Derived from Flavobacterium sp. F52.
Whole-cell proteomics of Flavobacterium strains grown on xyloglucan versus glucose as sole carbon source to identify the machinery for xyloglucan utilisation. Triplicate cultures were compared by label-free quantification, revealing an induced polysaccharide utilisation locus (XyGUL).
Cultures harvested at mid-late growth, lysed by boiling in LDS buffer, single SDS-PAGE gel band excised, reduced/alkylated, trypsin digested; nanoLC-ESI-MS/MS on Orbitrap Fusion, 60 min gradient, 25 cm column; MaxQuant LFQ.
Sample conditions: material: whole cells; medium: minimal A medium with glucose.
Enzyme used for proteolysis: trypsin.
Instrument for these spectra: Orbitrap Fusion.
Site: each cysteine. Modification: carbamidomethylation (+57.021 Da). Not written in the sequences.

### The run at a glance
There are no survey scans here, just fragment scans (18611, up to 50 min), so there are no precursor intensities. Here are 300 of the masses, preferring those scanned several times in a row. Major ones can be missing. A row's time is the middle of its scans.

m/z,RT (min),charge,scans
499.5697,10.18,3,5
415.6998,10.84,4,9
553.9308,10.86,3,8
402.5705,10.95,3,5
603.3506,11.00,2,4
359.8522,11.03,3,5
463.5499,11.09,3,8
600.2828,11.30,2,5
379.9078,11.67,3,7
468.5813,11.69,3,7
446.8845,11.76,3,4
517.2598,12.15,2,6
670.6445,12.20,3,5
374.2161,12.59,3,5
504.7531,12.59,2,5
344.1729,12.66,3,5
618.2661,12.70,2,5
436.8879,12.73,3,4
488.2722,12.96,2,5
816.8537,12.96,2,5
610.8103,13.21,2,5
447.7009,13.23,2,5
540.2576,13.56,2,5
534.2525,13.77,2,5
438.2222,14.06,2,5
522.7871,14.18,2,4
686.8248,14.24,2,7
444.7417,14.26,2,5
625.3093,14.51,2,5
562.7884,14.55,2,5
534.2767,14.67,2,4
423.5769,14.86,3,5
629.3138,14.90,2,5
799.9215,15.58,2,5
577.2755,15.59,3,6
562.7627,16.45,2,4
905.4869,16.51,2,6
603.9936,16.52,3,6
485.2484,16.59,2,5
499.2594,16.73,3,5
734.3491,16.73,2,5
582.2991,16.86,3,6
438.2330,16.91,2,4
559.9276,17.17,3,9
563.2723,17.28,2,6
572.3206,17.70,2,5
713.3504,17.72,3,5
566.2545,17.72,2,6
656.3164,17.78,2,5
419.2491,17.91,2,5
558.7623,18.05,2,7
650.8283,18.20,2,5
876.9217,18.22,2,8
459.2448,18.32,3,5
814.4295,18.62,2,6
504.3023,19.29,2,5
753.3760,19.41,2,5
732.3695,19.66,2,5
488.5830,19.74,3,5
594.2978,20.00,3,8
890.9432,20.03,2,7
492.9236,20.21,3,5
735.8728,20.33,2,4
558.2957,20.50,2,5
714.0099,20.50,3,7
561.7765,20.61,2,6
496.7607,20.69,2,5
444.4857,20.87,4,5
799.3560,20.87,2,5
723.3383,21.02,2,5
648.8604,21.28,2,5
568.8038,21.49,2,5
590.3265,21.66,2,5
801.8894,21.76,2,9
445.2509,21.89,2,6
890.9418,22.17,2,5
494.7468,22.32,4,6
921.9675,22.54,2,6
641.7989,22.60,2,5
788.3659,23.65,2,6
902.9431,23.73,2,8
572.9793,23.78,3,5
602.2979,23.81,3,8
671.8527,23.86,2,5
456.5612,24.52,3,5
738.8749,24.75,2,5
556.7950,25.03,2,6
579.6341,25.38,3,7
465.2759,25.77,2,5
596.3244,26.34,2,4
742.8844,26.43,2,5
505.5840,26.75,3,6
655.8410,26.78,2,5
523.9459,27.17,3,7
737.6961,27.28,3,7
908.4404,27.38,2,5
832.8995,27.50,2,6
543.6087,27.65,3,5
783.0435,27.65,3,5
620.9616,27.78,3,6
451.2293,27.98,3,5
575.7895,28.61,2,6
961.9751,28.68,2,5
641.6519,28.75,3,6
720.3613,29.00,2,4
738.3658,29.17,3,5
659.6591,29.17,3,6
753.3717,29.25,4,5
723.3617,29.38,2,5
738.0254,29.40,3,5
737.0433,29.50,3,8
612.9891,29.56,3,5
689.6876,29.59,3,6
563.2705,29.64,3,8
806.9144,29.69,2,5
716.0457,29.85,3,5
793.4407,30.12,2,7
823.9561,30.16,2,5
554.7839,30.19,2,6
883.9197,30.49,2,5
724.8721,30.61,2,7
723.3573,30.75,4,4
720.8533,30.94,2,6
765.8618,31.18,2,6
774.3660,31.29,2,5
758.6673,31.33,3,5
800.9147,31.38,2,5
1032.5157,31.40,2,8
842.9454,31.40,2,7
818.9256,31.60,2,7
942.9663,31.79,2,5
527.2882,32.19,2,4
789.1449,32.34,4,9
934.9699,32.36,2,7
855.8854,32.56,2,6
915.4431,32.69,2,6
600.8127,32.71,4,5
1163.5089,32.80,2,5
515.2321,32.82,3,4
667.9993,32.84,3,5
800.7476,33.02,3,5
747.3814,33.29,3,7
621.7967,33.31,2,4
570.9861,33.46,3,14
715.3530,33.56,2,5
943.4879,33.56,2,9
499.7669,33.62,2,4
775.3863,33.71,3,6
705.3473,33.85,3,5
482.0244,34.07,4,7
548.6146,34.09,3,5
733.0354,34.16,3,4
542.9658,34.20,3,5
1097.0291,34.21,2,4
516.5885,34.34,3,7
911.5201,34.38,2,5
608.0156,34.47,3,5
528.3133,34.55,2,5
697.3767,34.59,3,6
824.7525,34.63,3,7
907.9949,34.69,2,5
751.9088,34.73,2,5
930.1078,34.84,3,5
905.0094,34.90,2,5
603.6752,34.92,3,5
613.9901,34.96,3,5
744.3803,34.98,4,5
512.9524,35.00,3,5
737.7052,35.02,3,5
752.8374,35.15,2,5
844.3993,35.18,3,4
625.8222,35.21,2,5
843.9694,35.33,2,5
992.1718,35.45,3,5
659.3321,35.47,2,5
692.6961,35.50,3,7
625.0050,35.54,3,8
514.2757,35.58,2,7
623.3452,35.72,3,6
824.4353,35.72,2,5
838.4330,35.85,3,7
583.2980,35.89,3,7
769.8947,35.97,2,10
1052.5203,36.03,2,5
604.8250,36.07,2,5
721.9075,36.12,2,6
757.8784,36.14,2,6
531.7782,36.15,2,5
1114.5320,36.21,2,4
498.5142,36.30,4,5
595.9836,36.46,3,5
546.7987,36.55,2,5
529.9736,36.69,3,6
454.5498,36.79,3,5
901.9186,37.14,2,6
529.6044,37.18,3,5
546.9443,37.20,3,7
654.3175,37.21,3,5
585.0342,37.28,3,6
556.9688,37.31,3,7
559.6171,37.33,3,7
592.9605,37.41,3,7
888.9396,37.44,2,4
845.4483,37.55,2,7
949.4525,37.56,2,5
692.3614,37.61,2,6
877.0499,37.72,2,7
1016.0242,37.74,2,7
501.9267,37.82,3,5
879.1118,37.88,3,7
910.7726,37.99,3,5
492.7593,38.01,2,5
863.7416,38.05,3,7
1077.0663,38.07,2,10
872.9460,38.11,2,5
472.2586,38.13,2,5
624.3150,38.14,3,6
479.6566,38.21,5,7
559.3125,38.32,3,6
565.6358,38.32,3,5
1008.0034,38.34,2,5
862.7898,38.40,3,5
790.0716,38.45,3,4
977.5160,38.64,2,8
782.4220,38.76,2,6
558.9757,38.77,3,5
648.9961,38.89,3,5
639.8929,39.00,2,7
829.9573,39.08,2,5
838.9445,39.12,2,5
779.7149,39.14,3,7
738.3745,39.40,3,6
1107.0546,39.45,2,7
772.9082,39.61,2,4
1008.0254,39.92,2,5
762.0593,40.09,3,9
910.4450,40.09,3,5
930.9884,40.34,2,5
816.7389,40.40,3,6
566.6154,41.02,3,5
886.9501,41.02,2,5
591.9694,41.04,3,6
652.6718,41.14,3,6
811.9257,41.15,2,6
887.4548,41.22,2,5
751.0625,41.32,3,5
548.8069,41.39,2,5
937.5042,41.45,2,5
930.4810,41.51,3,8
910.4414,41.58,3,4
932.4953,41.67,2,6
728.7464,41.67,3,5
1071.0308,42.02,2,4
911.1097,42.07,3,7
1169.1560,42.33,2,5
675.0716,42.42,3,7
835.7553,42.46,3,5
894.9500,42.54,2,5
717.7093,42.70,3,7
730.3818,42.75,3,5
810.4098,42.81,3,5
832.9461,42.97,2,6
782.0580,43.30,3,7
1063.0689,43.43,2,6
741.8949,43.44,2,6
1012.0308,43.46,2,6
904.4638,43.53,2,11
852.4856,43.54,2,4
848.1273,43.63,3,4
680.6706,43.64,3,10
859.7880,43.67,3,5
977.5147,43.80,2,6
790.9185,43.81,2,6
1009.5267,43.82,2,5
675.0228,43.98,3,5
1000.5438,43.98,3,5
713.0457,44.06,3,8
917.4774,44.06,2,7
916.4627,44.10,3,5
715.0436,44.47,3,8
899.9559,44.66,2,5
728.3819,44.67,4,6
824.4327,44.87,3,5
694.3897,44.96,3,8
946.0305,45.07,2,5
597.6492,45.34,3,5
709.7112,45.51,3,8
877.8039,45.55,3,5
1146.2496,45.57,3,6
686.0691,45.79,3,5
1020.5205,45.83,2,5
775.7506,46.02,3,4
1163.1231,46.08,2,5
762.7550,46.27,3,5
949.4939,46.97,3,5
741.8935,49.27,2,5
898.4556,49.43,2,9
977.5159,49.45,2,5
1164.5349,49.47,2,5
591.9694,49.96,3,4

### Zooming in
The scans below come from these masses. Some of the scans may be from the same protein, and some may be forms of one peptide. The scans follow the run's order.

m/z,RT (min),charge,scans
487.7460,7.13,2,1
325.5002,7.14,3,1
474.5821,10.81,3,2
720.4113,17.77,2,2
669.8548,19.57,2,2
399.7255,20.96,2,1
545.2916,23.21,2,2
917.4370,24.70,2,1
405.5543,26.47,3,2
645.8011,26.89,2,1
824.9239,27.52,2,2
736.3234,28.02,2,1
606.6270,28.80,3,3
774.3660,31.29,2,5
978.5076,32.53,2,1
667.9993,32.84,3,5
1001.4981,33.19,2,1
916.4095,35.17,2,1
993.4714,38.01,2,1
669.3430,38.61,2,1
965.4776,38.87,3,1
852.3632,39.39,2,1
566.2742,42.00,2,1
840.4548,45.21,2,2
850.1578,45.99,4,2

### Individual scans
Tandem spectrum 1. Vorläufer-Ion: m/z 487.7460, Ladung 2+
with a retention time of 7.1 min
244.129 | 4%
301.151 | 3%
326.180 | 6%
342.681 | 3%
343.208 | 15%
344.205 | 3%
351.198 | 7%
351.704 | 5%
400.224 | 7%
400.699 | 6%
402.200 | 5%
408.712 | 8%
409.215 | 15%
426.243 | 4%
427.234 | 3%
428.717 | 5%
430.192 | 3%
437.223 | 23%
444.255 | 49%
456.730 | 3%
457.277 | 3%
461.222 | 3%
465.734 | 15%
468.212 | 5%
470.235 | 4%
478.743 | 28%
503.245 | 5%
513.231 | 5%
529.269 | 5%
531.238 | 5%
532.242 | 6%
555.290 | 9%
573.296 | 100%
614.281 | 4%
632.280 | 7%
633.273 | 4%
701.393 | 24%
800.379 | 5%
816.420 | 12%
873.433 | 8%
Ion assignments: y3+ +PAR at 343.208; y4+ +T at 444.255; y5+ +E at 573.296; y6+ +K at 701.393; y6++ at 351.198; y7+ +D at 816.420; y7++ at 408.712; y8+ +G at 873.433; y8++ at 437.223; b4+ at 402.200; b5+ +E at 531.238; b6+ +T at 632.280; b8+ +PA at 800.379; b8++ at 400.699; y3-NH3+ at 326.180; y4-H2O+ at 426.243; y4-NH3+ at 427.234; y5-H2O+ at 555.290; y6-NH3++ at 342.681; y8-NH3++ at 428.717; b5-H2O+ at 513.231; b6-H2O+ at 614.281; a5+ at 503.245; prec-H2O++ at 478.743; internal DK at 244.129; internal GDK at 301.151; internal GDKE at 430.192
Leading candidate: TGDKETPAR - almost certain, 99%

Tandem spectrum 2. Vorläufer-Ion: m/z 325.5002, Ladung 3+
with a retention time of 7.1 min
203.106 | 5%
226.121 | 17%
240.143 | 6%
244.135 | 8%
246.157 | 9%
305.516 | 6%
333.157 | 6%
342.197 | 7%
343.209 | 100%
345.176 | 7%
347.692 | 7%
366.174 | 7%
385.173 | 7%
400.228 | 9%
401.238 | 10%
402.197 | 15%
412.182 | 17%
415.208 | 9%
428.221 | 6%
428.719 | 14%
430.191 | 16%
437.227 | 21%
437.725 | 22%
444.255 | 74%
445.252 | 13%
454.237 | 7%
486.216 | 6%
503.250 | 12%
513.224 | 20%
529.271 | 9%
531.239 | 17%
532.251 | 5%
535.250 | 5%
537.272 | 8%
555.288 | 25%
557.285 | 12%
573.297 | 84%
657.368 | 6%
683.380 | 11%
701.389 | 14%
Same neutral mass as scan 1, in a different charge state and at about the same time. The peaks in common include that scan's b4+, b5+, y3+, y4+, y5+, y6+ and y8++.
Ion assignments: y2+ +AR at 246.157; y3+ +P at 343.209; y4+ +T at 444.255; y5+ +E at 573.297; y6+ +K at 701.389; y8++ +GD at 437.227; b4+ at 402.197; b5+ +E at 531.239; y5-H2O+ at 555.288; y6-H2O+ at 683.380; y6-H2O++ at 342.197; y8-H2O++ at 428.221; b4-NH3+ at 385.173; b5-H2O+ at 513.224; internal GDKE at 430.191; y8++ isotope at 437.725
Leading candidate: TGDKETPAR - almost certain, 99%

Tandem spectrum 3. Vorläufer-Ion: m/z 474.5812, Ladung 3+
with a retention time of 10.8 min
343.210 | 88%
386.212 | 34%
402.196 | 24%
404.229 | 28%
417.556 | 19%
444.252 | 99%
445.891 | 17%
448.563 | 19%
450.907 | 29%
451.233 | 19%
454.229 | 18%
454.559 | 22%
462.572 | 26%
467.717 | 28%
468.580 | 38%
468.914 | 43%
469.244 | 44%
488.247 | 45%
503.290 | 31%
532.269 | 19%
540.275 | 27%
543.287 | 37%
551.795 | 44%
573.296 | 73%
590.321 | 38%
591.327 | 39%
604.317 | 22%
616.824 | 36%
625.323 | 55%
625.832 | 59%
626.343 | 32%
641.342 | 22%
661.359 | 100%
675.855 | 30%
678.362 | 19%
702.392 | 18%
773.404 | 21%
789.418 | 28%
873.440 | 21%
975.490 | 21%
Compared with scan 2, the neutral mass is about 447.24 Da heavier. Recurring here: scan 2's y3+, y4+ and y5+.
Ion assignments: y3+ +PAR at 343.210; y4+ +T at 444.252; y5+ +E at 573.296; y8+ +GDK at 873.440; y10++ +KT at 551.795; y11++ +F at 625.323; y12++ +T at 675.855; y12+++ at 450.907; b10++ at 540.275; y10-NH3++ at 543.287; y11-NH3++ at 616.824; b5-NH3+ at 532.269; prec-H2O+++ at 468.580; prec-NH3+++ at 468.914; internal KTGD at 402.196; prec-NH3+++ isotope at 469.244
Leading candidate: ATFKTGDKETPAR - almost certain, 99%

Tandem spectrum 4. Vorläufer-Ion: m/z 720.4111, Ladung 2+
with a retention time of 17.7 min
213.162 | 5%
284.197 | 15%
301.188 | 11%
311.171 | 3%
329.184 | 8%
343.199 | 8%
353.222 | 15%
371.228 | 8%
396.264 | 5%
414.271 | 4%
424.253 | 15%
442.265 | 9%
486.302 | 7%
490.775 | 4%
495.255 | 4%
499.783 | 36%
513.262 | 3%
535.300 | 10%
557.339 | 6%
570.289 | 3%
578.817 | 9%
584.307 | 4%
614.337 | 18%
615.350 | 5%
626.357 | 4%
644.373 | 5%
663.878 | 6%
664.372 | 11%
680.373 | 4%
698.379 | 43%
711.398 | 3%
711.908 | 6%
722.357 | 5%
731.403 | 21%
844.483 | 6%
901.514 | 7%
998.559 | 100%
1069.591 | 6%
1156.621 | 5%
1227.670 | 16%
Ion assignments: y3+ +PGK at 301.188; y5+ +GK at 486.302; y6+ +A at 557.339; y7+ +S at 644.373; y8+ +S at 731.403; y9+ +L at 844.483; y10+ +G at 901.514; y11+ +P at 998.559; y11++ at 499.783; y12+ +A at 1069.591; y12++ at 535.300; y13+ +S at 1156.621; y13++ at 578.817; y14+ +A at 1227.670; y14++ at 614.337; y15++ +V at 663.878; b2+ +IV at 213.162; b3+ +A at 284.197; b4+ +S at 371.228; b5+ +A at 442.265; y7-H2O+ at 626.357; y11-H2O++ at 490.775; b4-H2O+ at 353.222; b5-H2O+ at 424.253; a5+ at 414.271; prec-H2O++ at 711.398; prec-NH3++ at 711.908; internal VASA at 329.184; internal PGLSSA at 513.262
Leading candidate: IVASAPGLSSAGKPGK - almost certain, 99%

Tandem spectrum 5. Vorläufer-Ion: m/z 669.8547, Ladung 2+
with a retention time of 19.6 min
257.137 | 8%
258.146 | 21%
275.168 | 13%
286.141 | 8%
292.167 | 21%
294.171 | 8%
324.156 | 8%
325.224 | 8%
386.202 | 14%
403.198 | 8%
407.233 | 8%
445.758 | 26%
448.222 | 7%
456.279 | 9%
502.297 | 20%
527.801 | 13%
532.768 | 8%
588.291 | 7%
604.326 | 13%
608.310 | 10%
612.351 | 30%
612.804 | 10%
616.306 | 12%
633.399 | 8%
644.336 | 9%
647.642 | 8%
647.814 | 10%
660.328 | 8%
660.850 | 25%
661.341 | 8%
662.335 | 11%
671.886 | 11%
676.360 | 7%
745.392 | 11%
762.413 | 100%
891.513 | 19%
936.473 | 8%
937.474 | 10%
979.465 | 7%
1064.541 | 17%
Ion assignments: y2+ +QK at 275.168; y4+ +VQ at 502.297; y6+ +PY at 762.413; y7++ +K at 445.758; y10++ +GLY at 612.351; b3+ +DGL at 286.141; b8+ at 936.473; b9+ +Q at 1064.541; b9++ at 532.768; y3-NH3+ at 386.202; y6-NH3+ at 745.392; b10-NH3++ at 588.291; a3+ at 258.146; prec-H2O++ at 660.850; prec-NH3++ at 661.341; internal YK at 292.167; internal PYVQQ at 616.306
Leading candidate: DGLYKPYVQQK - almost certain, 99%

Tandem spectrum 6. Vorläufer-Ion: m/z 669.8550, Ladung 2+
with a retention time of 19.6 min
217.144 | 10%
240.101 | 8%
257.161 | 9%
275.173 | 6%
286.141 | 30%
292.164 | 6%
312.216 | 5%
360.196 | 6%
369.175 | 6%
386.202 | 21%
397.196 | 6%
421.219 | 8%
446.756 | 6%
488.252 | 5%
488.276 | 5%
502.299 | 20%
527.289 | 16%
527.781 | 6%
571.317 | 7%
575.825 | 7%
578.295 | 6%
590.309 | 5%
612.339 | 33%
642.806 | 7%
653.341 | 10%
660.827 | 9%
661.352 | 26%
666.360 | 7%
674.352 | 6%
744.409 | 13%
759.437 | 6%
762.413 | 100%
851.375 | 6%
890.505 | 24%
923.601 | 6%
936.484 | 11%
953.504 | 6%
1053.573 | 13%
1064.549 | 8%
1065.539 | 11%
Same precursor as scan 5 and at about the same time. The peaks in common include that scan's b3+, b8+, b9+, y2+, y4+, y6+ and y10++.
Ion assignments: y2+ +QK at 275.173; y4+ +VQ at 502.299; y6+ +PY at 762.413; y7+ +K at 890.505; y8+ +Y at 1053.573; y8++ at 527.289; y10++ +GL at 612.339; b3+ +DGL at 286.141; b6+ +YKP at 674.352; b8+ +YV at 936.484; b9+ +Q at 1064.549; y2-H2O+ at 257.161; y3-NH3+ at 386.202; prec-NH3++ at 661.352; internal YK at 292.164; internal PYVQ at 488.252
Leading candidate: DGLYKPYVQQK - almost certain, 99%

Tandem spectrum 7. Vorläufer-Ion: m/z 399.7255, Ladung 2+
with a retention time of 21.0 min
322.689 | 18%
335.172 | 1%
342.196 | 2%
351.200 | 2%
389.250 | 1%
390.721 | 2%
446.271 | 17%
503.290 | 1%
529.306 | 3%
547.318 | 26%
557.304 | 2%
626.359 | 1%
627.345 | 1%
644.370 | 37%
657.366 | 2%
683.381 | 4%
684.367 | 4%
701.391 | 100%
Ion assignments: y3+ +TIR at 389.250; y4+ +G at 446.271; y5+ +T at 547.318; y6+ +P at 644.370; y6++ at 322.689; y7+ +G at 701.391; y7++ at 351.200; y5-H2O+ at 529.306; y6-H2O+ at 626.359; y6-NH3+ at 627.345; y7-H2O+ at 683.381; y7-NH3+ at 684.367; y7-H2O++ at 342.196; b4-H2O+ at 335.172; prec-H2O++ at 390.721
Leading candidate: PGPTGTIR - almost certain, 99%

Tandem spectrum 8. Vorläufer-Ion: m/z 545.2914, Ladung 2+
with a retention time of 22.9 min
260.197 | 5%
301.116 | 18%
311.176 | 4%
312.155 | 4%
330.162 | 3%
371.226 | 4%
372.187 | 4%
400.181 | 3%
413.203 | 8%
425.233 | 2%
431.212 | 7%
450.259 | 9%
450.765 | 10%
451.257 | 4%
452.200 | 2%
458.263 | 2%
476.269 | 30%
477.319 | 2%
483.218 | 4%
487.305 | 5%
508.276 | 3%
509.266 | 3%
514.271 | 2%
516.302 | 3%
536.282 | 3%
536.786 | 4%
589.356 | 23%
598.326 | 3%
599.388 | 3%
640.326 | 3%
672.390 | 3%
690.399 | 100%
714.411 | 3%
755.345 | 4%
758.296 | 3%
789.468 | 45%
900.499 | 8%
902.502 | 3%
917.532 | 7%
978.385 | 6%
Ion assignments: y2+ +IK at 260.197; y4+ +SE at 476.269; y5+ +I at 589.356; y6+ +T at 690.399; y7+ +V at 789.468; y8+ +Q at 917.532; b3+ +GDQ at 301.116; b4+ +V at 400.181; y3-H2O+ at 371.226; y4-H2O+ at 458.263; y6-H2O+ at 672.390; y8-NH3+ at 900.499; y8-H2O++ at 450.259; y9-NH3++ at 508.276; b5-H2O+ at 483.218; a4+ at 372.187; prec-H2O++ at 536.282; prec-NH3++ at 536.786; internal TISE at 431.212; y8-H2O++ isotope at 450.765
Leading candidate: GDQVTISEIK - almost certain, 99%

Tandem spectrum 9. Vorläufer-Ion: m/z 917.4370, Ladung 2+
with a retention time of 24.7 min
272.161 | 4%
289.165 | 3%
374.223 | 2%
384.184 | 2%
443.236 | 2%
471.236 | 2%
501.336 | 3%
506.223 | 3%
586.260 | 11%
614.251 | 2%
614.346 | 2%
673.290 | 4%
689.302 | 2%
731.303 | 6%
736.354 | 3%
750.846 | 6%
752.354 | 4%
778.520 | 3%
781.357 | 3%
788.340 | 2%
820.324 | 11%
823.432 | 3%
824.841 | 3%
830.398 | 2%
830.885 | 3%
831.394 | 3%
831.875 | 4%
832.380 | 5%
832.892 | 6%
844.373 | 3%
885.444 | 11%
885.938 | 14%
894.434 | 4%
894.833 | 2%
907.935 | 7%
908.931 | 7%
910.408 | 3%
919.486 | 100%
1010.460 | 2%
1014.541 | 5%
Ion assignments: y4+ at 501.336; y9+ at 1014.541; y13++ at 750.846; y14++ +Y at 832.380; b4+ at 471.236; b5+ +D at 586.260; b6+ +S at 673.290; b7+ +M[Oxidation] at 820.324; b13++ at 731.303; b15++ +LL at 844.373; a4+ at 443.236; prec-NH3++ at 908.931
Leading candidate: GLYHDSM[Oxidation]PGTEEQLLK - almost certain, 99%

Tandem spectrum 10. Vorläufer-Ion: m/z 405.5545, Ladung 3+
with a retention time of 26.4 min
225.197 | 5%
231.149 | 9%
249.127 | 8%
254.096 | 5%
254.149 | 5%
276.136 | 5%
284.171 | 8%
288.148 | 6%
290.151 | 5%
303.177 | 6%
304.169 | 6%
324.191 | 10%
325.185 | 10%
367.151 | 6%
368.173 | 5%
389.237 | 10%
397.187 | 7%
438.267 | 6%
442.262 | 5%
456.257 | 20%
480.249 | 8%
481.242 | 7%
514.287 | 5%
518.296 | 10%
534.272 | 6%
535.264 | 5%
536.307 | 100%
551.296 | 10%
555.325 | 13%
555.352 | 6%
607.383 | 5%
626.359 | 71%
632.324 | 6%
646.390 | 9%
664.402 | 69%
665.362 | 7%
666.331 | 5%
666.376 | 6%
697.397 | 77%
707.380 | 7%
Ion assignments: y2+ +HK at 284.171; y4+ +TA at 456.257; y5+ +V at 555.325; y6+ +A at 626.359; y7+ +A at 697.397
Leading candidate: GEFAIAAVTAHK - highly likely, 90%

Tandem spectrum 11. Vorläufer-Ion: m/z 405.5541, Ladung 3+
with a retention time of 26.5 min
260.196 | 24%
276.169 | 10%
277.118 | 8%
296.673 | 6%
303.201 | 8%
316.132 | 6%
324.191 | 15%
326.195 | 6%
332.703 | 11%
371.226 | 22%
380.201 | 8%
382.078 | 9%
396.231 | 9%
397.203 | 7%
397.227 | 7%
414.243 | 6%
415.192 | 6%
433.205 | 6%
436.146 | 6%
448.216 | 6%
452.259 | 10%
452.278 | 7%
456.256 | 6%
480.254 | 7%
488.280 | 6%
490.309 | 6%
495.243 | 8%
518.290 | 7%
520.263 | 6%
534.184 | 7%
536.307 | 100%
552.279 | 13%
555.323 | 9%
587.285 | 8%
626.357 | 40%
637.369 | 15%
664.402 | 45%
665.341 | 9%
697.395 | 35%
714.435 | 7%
Same precursor as scan 10 and at about the same time. Recurring here: that scan's y4+, y5+, y6+ and y7+.
Ion assignments: y4+ at 456.256; y5+ +V at 555.323; y6+ +A at 626.357; y7+ +A at 697.395; y8-NH3++ at 397.227; b3-H2O+ at 316.132
Leading candidate: GEFAIAAVTAHK - highly likely, 90%

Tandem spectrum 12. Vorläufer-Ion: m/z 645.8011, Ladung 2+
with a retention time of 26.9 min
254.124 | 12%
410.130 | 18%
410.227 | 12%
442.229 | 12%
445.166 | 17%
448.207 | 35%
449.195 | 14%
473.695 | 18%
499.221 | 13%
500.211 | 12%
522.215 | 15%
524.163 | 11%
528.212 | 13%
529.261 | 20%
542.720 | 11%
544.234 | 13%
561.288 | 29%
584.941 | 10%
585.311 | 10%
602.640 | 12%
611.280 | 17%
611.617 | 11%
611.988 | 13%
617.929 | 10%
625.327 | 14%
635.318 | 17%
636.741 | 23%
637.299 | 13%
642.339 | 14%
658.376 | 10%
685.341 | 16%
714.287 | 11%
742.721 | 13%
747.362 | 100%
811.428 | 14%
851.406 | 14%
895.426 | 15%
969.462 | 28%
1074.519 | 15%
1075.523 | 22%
Ion assignments: y4+ at 448.207; y5+ +L at 561.288; y6+ +W at 747.362; y10+ at 1074.519; b5+ at 445.166; b6+ +V at 544.234
Leading candidate: SEGGNVWLDADK - highly likely, 90%

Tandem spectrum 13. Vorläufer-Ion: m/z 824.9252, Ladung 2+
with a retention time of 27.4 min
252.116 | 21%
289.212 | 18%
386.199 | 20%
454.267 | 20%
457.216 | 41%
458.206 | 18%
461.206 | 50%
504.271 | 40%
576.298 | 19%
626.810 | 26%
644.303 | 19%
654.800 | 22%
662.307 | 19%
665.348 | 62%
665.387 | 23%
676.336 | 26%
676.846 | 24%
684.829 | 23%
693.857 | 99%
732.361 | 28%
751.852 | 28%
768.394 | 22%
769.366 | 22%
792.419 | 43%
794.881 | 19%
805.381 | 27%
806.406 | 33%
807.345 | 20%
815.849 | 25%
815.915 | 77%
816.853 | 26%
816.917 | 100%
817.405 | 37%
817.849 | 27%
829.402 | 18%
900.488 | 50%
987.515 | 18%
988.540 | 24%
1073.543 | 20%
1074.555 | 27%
Ion assignments: y5+ at 504.271; y10+ at 988.540; y13++ +HGF at 665.348; y14++ +G at 693.857; b4+ at 457.216; b8-H2O+ at 829.402; prec-H2O++ at 815.915; internal LQGS at 386.199
Leading candidate: YVGHGFSVGLQGSVNK - highly likely, 90%

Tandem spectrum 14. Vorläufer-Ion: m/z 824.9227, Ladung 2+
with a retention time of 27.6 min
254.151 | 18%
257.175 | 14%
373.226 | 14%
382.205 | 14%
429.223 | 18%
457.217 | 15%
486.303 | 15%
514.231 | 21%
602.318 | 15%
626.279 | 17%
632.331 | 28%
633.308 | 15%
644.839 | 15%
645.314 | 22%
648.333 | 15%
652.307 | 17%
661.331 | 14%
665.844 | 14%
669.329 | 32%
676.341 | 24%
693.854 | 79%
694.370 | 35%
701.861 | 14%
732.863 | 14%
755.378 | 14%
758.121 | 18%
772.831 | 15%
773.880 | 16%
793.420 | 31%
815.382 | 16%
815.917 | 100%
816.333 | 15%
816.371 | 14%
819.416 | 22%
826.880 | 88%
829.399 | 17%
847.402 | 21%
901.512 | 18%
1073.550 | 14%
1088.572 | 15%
Ion assignments: y6+ at 632.331; y9+ +VGL at 901.512; y14++ at 693.854; b4+ at 457.217; b5+ +G at 514.231; b8+ +FSV at 847.402; b13++ at 645.314; b8-H2O+ at 829.399; a4+ at 429.223; prec-H2O++ at 815.917
Leading candidate: YVGHGFSVGLQGSVNK - highly likely, 90%

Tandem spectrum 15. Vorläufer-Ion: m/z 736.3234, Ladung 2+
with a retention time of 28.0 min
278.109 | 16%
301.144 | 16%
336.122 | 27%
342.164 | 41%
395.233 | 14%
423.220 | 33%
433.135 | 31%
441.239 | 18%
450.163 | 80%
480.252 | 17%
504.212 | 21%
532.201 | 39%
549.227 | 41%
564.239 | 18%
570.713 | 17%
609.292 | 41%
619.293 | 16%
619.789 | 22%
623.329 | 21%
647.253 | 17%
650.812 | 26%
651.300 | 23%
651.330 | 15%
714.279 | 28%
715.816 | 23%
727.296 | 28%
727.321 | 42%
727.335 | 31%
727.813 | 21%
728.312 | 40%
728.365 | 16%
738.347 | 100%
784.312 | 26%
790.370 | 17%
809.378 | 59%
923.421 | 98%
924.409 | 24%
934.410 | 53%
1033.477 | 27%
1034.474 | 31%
Ion assignments: y4+ at 480.252; y5+ +E at 609.292; y6+ +E at 738.347; y7+ +A at 809.378; y8+ +N at 923.421; b4+ at 450.163; b5+ +V at 549.227; b4-NH3+ at 433.135; b5-NH3+ at 532.201; prec-H2O++ at 727.321; prec-NH3++ at 727.813; internal GYD at 336.122
Leading candidate: NGYDVNAEESAFR - almost certain, 99%

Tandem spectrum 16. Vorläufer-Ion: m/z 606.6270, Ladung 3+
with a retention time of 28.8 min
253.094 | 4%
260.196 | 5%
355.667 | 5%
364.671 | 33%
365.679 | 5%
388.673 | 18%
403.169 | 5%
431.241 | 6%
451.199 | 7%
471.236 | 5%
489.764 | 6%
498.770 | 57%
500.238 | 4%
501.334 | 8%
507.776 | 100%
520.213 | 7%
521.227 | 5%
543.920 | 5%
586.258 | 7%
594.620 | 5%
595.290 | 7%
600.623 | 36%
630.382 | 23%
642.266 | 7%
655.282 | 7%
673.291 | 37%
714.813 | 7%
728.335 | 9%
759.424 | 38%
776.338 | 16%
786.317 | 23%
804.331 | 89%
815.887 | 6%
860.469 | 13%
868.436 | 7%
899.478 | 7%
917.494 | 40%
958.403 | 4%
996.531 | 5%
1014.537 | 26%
Relative to scan 9, this peptide measures about 16.00 Da lighter. Shared peaks include that scan's b4+, b5+, b6+, y4+ and y9+. Shifted by that mass: that scan's b7+ to 804.331.
Ion assignments: y2+ +LK at 260.196; y4+ +QL at 501.334; y5+ +E at 630.382; y6+ +E at 759.424; y7+ +T at 860.469; y8+ +G at 917.494; y9+ +P at 1014.537; y9++ at 507.776; b4+ at 471.236; b5+ +D at 586.258; b6+ +S at 673.291; b7+ +M at 804.331; b8++ +P at 451.199; b9+ +G at 958.403; y8-H2O+ at 899.478; y9-H2O+ at 996.531; y9-H2O++ at 498.770; y14-NH3++ at 815.887; b6-H2O+ at 655.282; b7-H2O+ at 786.317; b10-H2O++ at 521.227; a7+ at 776.338; prec-H2O+++ at 600.623; internal HD at 253.094; internal PGTEEQ at 642.266
Leading candidate: GLYHDSMPGTEEQLLK - almost certain, 99%

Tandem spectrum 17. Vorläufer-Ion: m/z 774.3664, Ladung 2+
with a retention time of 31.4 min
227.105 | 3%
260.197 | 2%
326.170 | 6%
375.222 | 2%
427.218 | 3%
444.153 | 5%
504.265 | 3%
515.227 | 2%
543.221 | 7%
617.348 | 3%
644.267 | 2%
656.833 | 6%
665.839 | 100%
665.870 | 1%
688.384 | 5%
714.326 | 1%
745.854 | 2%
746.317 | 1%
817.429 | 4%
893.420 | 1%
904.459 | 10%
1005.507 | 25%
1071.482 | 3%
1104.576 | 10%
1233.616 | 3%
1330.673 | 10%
Ion assignments: y2+ +LK at 260.197; y3+ +D at 375.222; y4+ +E at 504.265; y5+ +L at 617.348; y6+ +A at 688.384; y7+ +E at 817.429; y8+ +S at 904.459; y9+ +T at 1005.507; y10+ +V at 1104.576; y11+ +E at 1233.616; y12+ +P at 1330.673; y12++ at 665.839; y13++ +C at 745.854; b4+ at 444.153; b5+ +V at 543.221; b6+ +T at 644.267; y12-H2O++ at 656.833; a5+ at 515.227; internal PEV at 326.170; internal PEVT at 427.218
Leading candidate: GCPEVTSEALEDLK - almost certain, 99%

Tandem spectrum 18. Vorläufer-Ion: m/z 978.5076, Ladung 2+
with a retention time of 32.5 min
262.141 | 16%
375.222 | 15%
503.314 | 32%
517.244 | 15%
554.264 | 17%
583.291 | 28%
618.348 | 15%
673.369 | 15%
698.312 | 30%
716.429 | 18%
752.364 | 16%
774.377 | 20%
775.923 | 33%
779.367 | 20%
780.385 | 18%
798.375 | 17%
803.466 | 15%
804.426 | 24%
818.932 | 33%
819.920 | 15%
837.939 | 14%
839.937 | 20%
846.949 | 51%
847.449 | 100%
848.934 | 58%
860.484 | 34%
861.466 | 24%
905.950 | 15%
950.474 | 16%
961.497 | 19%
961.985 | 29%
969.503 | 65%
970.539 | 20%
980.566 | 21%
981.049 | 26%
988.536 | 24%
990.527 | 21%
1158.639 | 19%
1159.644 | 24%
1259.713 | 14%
Ion assignments: y2+ +DK at 262.141; y3+ +I at 375.222; y4+ +K at 503.314; y6+ +VN at 716.429; y7+ +S at 803.466; y8+ +G at 860.484; y9+ +Q at 988.536; y11+ +GL at 1158.639; y17++ at 846.949; b7+ at 698.312; b17++ at 847.449; y9-H2O+ at 970.539; y17-H2O++ at 837.939; b8-H2O+ at 779.367; prec-NH3++ at 969.503; y11+ isotope at 1159.644
Leading candidate: YVGSGFSVGLQGSVNKIDK at M+1 - about even, 45%; else YVGSGFSVGLQGSVN[Deamidated]KIDK - less likely, 25%; else YVGSGFSVGLQ[Deamidated]GSVNKIDK - less likely, 10%

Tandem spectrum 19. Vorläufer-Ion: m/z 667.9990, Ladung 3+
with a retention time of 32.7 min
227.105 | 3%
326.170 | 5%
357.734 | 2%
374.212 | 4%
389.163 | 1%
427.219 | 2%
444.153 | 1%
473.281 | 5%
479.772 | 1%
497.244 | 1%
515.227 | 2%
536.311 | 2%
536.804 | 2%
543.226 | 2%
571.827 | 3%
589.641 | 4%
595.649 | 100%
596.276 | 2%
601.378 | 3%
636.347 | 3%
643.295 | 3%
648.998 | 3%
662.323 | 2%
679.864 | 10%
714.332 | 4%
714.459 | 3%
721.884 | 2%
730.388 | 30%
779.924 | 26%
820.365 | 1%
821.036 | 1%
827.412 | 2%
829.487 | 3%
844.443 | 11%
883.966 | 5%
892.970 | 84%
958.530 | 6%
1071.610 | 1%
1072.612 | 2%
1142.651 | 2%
Compared with scan 17, the neutral mass is about 454.26 Da heavier. Shared peaks include that scan's b4+ and b5+. Shifted by that mass: scan 17's y2+ to 714.459 (y6+ here), y3+ to 829.487 (y7+ here), y4+ to 958.530 (y8+ here), y5+ to 1071.610 (y9+ here), y6+ to 1142.651 (y10+ here).
Ion assignments: y3+ +QAR at 374.212; y4+ +V at 473.281; y5+ +K at 601.378; y6+ +L at 714.459; y6++ at 357.734; y7+ +D at 829.487; y8+ +E at 958.530; y8++ at 479.772; y9+ +L at 1071.610; y9++ at 536.311; y10+ +A at 1142.651; y10++ at 571.827; y11++ +E at 636.347; y12++ +S at 679.864; y13++ +T at 730.388; y14++ +V at 779.924; y15++ +E at 844.443; y16++ +P at 892.970; y16+++ at 595.649; b4+ at 444.153; b5+ +V at 543.226; y16-H2O++ at 883.966; a5+ at 515.227; prec-NH3+++ at 662.323; internal PEV at 326.170; internal TSEA at 389.163; internal PEVT at 427.219; internal PEVTSE at 643.295; y9+ isotope at 1072.612
Leading candidate: GCPEVTSEALEDLKVQAR - almost certain, 99%

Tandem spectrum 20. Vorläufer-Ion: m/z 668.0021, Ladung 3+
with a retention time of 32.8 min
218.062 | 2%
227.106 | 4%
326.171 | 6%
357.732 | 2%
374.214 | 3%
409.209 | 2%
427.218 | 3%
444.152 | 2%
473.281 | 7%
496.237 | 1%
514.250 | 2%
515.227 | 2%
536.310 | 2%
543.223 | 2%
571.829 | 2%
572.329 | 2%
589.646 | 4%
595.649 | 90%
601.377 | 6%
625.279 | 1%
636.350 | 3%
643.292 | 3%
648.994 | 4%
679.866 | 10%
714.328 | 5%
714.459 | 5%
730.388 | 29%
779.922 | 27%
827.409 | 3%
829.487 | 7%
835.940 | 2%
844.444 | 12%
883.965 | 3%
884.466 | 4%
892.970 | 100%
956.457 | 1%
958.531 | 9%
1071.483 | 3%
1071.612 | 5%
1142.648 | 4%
Same precursor as scan 19 and at about the same time. Shared peaks include scan 19's y10++, y11++, y12++, y13++, y14++, y15++, y16++ and y16+++.
Ion assignments: y3+ +QAR at 374.214; y4+ +V at 473.281; y5+ +K at 601.377; y6+ +L at 714.459; y6++ at 357.732; y7+ +D at 829.487; y8+ +E at 958.531; y9+ +L at 1071.612; y9++ at 536.310; y10+ +A at 1142.648; y10++ at 571.829; y11++ +E at 636.350; y12++ +S at 679.866; y13++ +T at 730.388; y14++ +V at 779.922; y15++ +E at 844.444; y16++ +P at 892.970; y16+++ at 595.649; y17+++ +C at 648.994; b2+ +GC at 218.062; b4+ +PE at 444.152; b5+ +V at 543.223; y16-H2O++ at 883.965; y16-NH3++ at 884.466; a5+ at 515.227; internal PEV at 326.171; internal PEVT at 427.218; internal PEVTS at 514.250; internal PEVTSE at 643.292; y10++ isotope at 572.329
Leading candidate: GCPEVTSEALEDLKVQAR - almost certain, 99%

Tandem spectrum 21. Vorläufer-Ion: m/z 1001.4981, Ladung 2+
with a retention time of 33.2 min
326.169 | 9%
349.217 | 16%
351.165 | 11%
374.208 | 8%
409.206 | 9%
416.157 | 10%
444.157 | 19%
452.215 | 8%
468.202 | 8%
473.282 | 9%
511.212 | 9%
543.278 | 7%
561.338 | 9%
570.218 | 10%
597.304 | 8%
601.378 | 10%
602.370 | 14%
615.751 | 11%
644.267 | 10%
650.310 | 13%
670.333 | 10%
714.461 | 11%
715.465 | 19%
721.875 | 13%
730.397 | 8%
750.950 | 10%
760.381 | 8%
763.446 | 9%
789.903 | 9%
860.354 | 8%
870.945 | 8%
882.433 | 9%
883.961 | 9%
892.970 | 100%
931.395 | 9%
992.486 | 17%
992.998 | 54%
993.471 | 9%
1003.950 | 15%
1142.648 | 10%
Same neutral mass as scan 20, in a different charge state and at about the same time. Shared peaks include scan 20's b4+, y3+, y4+, y5+, y6+, y10+, y13++ and y16++.
Ion assignments: y3+ +QAR at 374.208; y4+ +V at 473.282; y5+ +K at 601.378; y6+ +L at 714.461; y10+ at 1142.648; y13++ +TSE at 730.397; y16++ +PEV at 892.970; b4+ at 444.157; b6+ +VT at 644.267; b8+ +SE at 860.354; b9+ +A at 931.395; y13-NH3++ at 721.875; y16-H2O++ at 883.961; a4+ at 416.157; prec-H2O++ at 992.486; prec-NH3++ at 992.998; internal PEV at 326.169
Leading candidate: GCPEVTSEALEDLKVQAR - almost certain, 99%

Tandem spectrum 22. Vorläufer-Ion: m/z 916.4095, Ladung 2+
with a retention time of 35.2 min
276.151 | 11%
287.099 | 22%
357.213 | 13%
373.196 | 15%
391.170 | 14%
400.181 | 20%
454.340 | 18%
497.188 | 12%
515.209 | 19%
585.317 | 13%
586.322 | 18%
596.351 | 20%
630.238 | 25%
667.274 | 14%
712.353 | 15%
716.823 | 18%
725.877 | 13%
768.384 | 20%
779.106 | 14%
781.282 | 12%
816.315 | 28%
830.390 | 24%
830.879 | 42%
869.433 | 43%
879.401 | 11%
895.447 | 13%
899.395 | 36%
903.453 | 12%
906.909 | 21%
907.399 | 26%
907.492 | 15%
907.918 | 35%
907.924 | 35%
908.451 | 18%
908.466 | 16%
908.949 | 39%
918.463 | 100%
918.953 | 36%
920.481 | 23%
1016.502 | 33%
Ion assignments: y5+ at 596.351; y7+ +GD at 768.384; y8+ +T at 869.433; y9+ +F at 1016.502; y12++ +DDW at 716.823; y14++ +NI at 830.390; b3+ +GDN at 287.099; b4+ +I at 400.181; b5+ +D at 515.209; b6+ +D at 630.238; b7+ +W at 816.315; y15-NH3++ at 879.401; prec-H2O++ at 907.399
Leading candidate: GDNIDDWFTGDGYTKK - almost certain, 99%

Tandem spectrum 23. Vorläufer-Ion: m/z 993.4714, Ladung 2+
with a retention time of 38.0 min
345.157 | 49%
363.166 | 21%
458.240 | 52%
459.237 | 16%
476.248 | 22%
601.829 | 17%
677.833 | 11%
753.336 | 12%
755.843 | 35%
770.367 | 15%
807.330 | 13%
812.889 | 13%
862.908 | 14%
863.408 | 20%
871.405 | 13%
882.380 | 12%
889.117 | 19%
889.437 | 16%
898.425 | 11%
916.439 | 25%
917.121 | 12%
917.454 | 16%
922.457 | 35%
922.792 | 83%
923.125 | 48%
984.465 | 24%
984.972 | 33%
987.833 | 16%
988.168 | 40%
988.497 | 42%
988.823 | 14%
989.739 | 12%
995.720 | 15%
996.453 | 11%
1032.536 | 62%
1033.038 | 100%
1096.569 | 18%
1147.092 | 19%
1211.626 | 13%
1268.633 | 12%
Ion assignments: y6+ at 753.336; y7+ +E at 882.380; y13++ at 755.843; y15++ +TL at 862.908; b3+ +NFT at 363.166; b4+ +L at 476.248; b3-H2O+ at 345.157; b4-H2O+ at 458.240; prec-H2O++ at 984.465; y15++ isotope at 863.408; prec-H2O++ isotope at 984.972
Leading candidate: NFTLPTSLTEEGQEEYK - highly likely, 90%

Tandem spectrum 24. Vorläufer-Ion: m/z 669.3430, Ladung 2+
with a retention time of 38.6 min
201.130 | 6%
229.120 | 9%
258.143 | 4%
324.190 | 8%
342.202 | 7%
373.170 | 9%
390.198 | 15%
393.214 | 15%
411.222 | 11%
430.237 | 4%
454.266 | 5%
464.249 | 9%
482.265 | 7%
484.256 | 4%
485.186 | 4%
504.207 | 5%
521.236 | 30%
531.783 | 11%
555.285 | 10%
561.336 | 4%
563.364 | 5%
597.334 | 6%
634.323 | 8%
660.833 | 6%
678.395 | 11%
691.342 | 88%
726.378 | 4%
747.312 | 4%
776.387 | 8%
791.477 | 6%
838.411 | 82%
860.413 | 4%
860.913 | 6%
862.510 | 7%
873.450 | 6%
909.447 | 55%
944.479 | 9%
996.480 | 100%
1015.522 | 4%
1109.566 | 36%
Ion assignments: y3+ +NEK at 390.198; y4+ +M at 521.236; y5+ +L at 634.323; y6+ +G at 691.342; y7+ +F at 838.411; y8+ +A at 909.447; y9+ +S at 996.480; y10+ +I at 1109.566; y10++ at 555.285; b2+ +EV at 229.120; b3+ +I at 342.202; y2-H2O+ at 258.143; y3-NH3+ at 373.170; y4-NH3+ at 504.207; b3-H2O+ at 324.190; b4-H2O+ at 411.222; b5-H2O+ at 482.265; prec-NH3++ at 660.833
Leading candidate: EVISAFGLMNEK - almost certain, 99%

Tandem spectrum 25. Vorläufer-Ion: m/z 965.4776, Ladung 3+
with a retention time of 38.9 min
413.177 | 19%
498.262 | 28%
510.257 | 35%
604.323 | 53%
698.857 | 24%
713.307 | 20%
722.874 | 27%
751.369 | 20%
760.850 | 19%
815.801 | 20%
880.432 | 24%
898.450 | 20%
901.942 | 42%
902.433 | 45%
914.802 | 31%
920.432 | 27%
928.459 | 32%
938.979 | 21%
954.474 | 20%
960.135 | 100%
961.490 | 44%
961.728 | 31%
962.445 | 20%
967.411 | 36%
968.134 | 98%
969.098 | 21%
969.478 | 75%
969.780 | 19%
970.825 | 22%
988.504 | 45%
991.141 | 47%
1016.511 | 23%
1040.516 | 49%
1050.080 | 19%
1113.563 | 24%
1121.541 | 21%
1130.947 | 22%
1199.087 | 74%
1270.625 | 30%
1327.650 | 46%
Ion assignments: none made
Leading candidate: not identified

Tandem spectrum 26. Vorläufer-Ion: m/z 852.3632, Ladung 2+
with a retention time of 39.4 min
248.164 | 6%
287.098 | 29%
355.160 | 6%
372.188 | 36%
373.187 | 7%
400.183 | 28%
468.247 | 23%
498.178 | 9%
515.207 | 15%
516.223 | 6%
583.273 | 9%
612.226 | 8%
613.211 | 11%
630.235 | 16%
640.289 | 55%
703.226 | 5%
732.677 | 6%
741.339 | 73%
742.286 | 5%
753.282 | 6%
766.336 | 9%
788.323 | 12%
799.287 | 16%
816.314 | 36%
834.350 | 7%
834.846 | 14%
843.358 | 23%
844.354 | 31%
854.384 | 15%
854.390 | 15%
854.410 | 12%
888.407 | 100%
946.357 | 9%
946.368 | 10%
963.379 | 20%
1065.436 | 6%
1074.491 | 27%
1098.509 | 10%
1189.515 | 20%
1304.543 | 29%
Against scan 22, the neutral mass is about 128.09 Da lighter. The peaks in common include scan 22's b3+, b4+, b5+, b6+ and b7+. Moved by the same mass, divided by the ion's charge: scan 22's y5+ to 468.247 (y4+ here), y7+ to 640.289 (y6+ here), y8+ to 741.339 (y7+ here), y9+ to 888.407 (y8+ here), y14++ to 766.336 (y13++ here).
Ion assignments: y2+ +TK at 248.164; y4+ +GY at 468.247; y5+ +D at 583.273; y6+ +G at 640.289; y7+ +T at 741.339; y8+ +F at 888.407; y9+ +W at 1074.491; y10+ +D at 1189.515; y11+ +D at 1304.543; y13++ +NI at 766.336; b3+ +GDN at 287.098; b4+ +I at 400.183; b5+ +D at 515.207; b6+ +D at 630.235; b7+ +W at 816.314; b8+ +F at 963.379; b5-NH3+ at 498.178; b6-H2O+ at 612.226; b6-NH3+ at 613.211; b7-NH3+ at 799.287; b8-NH3+ at 946.357; a4+ at 372.188; a7+ at 788.323; prec-H2O++ at 843.358
Leading candidate: GDNIDDWFTGDGYTK - almost certain, 99%

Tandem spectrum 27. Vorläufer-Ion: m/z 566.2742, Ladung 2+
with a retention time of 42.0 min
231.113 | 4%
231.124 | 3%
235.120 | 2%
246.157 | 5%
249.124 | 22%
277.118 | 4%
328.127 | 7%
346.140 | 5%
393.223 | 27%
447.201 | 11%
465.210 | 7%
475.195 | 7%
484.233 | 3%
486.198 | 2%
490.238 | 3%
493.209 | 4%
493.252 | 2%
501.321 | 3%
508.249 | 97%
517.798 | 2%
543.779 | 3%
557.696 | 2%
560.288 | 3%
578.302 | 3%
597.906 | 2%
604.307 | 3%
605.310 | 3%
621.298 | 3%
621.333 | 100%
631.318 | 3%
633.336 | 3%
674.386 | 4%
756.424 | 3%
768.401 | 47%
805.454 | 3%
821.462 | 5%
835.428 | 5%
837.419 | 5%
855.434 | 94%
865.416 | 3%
Ion assignments: y2+ +AR at 246.157; y3+ +F at 393.223; y4+ +D at 508.249; y5+ +I at 621.333; y6+ +F at 768.401; y7+ +S at 855.434; b2+ +EF at 277.118; y4-H2O+ at 490.238; y5-NH3+ at 604.307; y7-H2O+ at 837.419; b3-H2O+ at 346.140; b4-H2O+ at 493.209; a2+ at 249.124
Leading candidate: EFSFIDFAR - almost certain, 99%

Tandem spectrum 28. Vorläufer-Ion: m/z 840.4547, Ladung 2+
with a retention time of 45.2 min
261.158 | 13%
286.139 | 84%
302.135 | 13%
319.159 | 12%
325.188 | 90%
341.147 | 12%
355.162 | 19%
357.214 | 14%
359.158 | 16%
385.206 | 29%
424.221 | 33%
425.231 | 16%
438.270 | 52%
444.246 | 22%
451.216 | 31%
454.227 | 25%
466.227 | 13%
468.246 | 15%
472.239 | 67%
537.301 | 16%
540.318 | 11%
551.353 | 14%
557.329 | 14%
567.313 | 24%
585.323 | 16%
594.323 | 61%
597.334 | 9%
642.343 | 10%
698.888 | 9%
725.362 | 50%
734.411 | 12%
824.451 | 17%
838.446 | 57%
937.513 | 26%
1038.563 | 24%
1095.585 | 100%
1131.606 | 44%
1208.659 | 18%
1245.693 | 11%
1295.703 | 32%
Ion assignments: y2+ +NK at 261.158; y3+ +Y at 424.221; y4+ +L at 537.301; y5+ +G at 594.323; y6+ +M at 725.362; y7+ +L at 838.446; y8+ +V at 937.513; y9+ +T at 1038.563; y10+ +G at 1095.585; y11+ +I at 1208.659; y12+ +S at 1295.703; b3+ +GID at 286.139; b4+ +V at 385.206; b5+ +S at 472.239; b6+ +I at 585.323; b7+ +G at 642.343; b5-H2O+ at 454.227; b6-H2O+ at 567.313; b9-H2O+ at 824.451; a4+ at 357.214; a5+ at 444.246; a6+ at 557.329; internal DVS at 302.135
Leading candidate: GIDVSIGTVLMGLYNK - almost certain, 99%

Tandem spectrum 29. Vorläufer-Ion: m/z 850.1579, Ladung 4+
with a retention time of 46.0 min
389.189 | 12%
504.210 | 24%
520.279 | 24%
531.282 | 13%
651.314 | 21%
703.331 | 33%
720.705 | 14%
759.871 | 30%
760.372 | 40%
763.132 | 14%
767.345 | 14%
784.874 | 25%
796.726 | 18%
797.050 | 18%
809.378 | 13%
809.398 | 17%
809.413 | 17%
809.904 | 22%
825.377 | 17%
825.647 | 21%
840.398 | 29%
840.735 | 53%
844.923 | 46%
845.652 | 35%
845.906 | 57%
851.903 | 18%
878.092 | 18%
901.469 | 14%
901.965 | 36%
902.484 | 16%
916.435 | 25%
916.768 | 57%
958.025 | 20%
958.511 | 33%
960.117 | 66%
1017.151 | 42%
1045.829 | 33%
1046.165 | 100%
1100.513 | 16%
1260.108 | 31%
Ion assignments: y13++ at 703.331; y14++ +I at 759.871; y15++ +V at 809.413; y16++ +A at 844.923; y17++ +I at 901.469; y18++ +L at 958.025; y22+++ at 796.726; y23++ +M at 1260.108; y23+++ at 840.398; y24+++ +I at 878.092; y25+++ +D at 916.435; y26+++ +M at 960.117; y29+++ +SGL at 1045.829; b5+ at 520.279; b6+ +M at 651.314; b29+++ at 1046.165; b4-H2O+ at 389.189; prec-H2O++++ at 845.652; prec-NH3++++ at 845.906; y14++ isotope at 760.372; y23+++ isotope at 840.735; y25+++ isotope at 916.768
Leading candidate: VYSGLMDIMDDNELIAVIGHEIGHVANNDSR - about even, 45%; else VYSGLMDIMDDNELLAVIGHEIGHVANNDSR - about even, 45%
I/L variants: identical fragment masses.

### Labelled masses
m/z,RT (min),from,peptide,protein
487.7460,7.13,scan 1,TGDKETPAR,a variant or close relative of Outer membrane porin F (A0AAC9CZF7)
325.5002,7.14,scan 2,TGDKETPAR,a variant or close relative of Outer membrane porin F (A0AAC9CZF7)
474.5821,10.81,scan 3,ATFKTGDKETPAR,a variant or close relative of Outer membrane porin F (A0AAC9CZF7)
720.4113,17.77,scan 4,IVASAPGLSSAGKPGK,Protein involved in gliding motility GldM (A0AAC9CZD7)
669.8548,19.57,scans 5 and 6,DGLYKPYVQQK,"Peptidase M48, Ste24p (A0A444VTE6)"
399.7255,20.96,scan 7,PGPTGTIR,Protein involved in gliding motility GldM (A0AAC9CZD7)
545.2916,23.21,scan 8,GDQVTISEIK,Protein involved in gliding motility GldM (A0AAC9CZD7)
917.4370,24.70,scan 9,GLYHDSM[Oxidation]PGTEEQLLK,tyrS
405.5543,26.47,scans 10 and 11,GEFAIAAVTAHK,Protein involved in gliding motility GldM (A0AAC9CZD7)
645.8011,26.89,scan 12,SEGGNVWLDADK,tyrS
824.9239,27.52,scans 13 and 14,YVGHGFSVGLQGSVNK,a variant or close relative of Outer membrane porin F (A0AAC9CZF7)
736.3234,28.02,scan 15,NGYDVNAEESAFR,"Peptidase M48, Ste24p (A0A444VTE6) (or a close relative)"
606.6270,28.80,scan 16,GLYHDSMPGTEEQLLK,tyrS
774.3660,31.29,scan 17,GCPEVTSEALEDLK,Outer membrane porin F (A0AAC9CZF7)
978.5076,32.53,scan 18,YVGSGFSVGLQGSVNKIDK at M+1 (only a guess),"Outer membrane porin F (A0AAC9CZF7), if the peptide is right"
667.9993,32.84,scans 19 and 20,GCPEVTSEALEDLKVQAR,Outer membrane porin F (A0AAC9CZF7)
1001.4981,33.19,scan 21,GCPEVTSEALEDLKVQAR,Outer membrane porin F (A0AAC9CZF7)
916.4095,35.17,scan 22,GDNIDDWFTGDGYTKK,Protein involved in gliding motility GldM (A0AAC9CZD7)
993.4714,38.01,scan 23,NFTLPTSLTEEGQEEYK,-
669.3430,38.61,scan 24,EVISAFGLMNEK,Protein involved in gliding motility GldM (A0AAC9CZD7)
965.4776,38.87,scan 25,unassigned,-
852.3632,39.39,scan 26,GDNIDDWFTGDGYTK,Protein involved in gliding motility GldM (A0AAC9CZD7)
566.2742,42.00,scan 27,EFSFIDFAR,tyrS
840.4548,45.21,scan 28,GIDVSIGTVLMGLYNK,-
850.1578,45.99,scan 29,VYSGLMDIMDDNELIAVIGHEIGHVANNDSR (I or L uncertain),"Peptidase M48, Ste24p (A0A444VTE6)"

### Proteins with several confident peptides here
- Scans 1, 2, 3, 13, 14, 17, 19, 20 and 21: 5 peptides of Outer membrane porin F (oprF_1, A0AAC9CZF7, Flavobacterium anhuiense) or of its close relatives. Scan 18 may belong here too.
- Scans 4, 7, 8, 10, 11, 22, 24 and 26: 7 peptides of Protein involved in gliding motility GldM (BB050_00767, A0AAC9CZD7, Flavobacterium anhuiense). These scans cover residues 31-42, 70-81, 121-136, 356-371, 408-415 and 482-491 of its 513 residues.
- Scans 5, 6, 15 and 29: 3 peptides of Peptidase M48, Ste24p (NU08_4233, A0A444VTE6, Flavobacterium anhuiense). These scans cover residues 113-143, 205-217 and 255-265 of its 291 residues. 1 of the peptides could also come from a close relative.
- Scans 9, 12, 16 and 27: 3 peptides of Tyrosine--tRNA ligase (tyrS, A0ABY0M2Z2, Flavobacterium anhuiense). These scans cover residues 12-27, 129-137 and 238-249 of its 431 residues.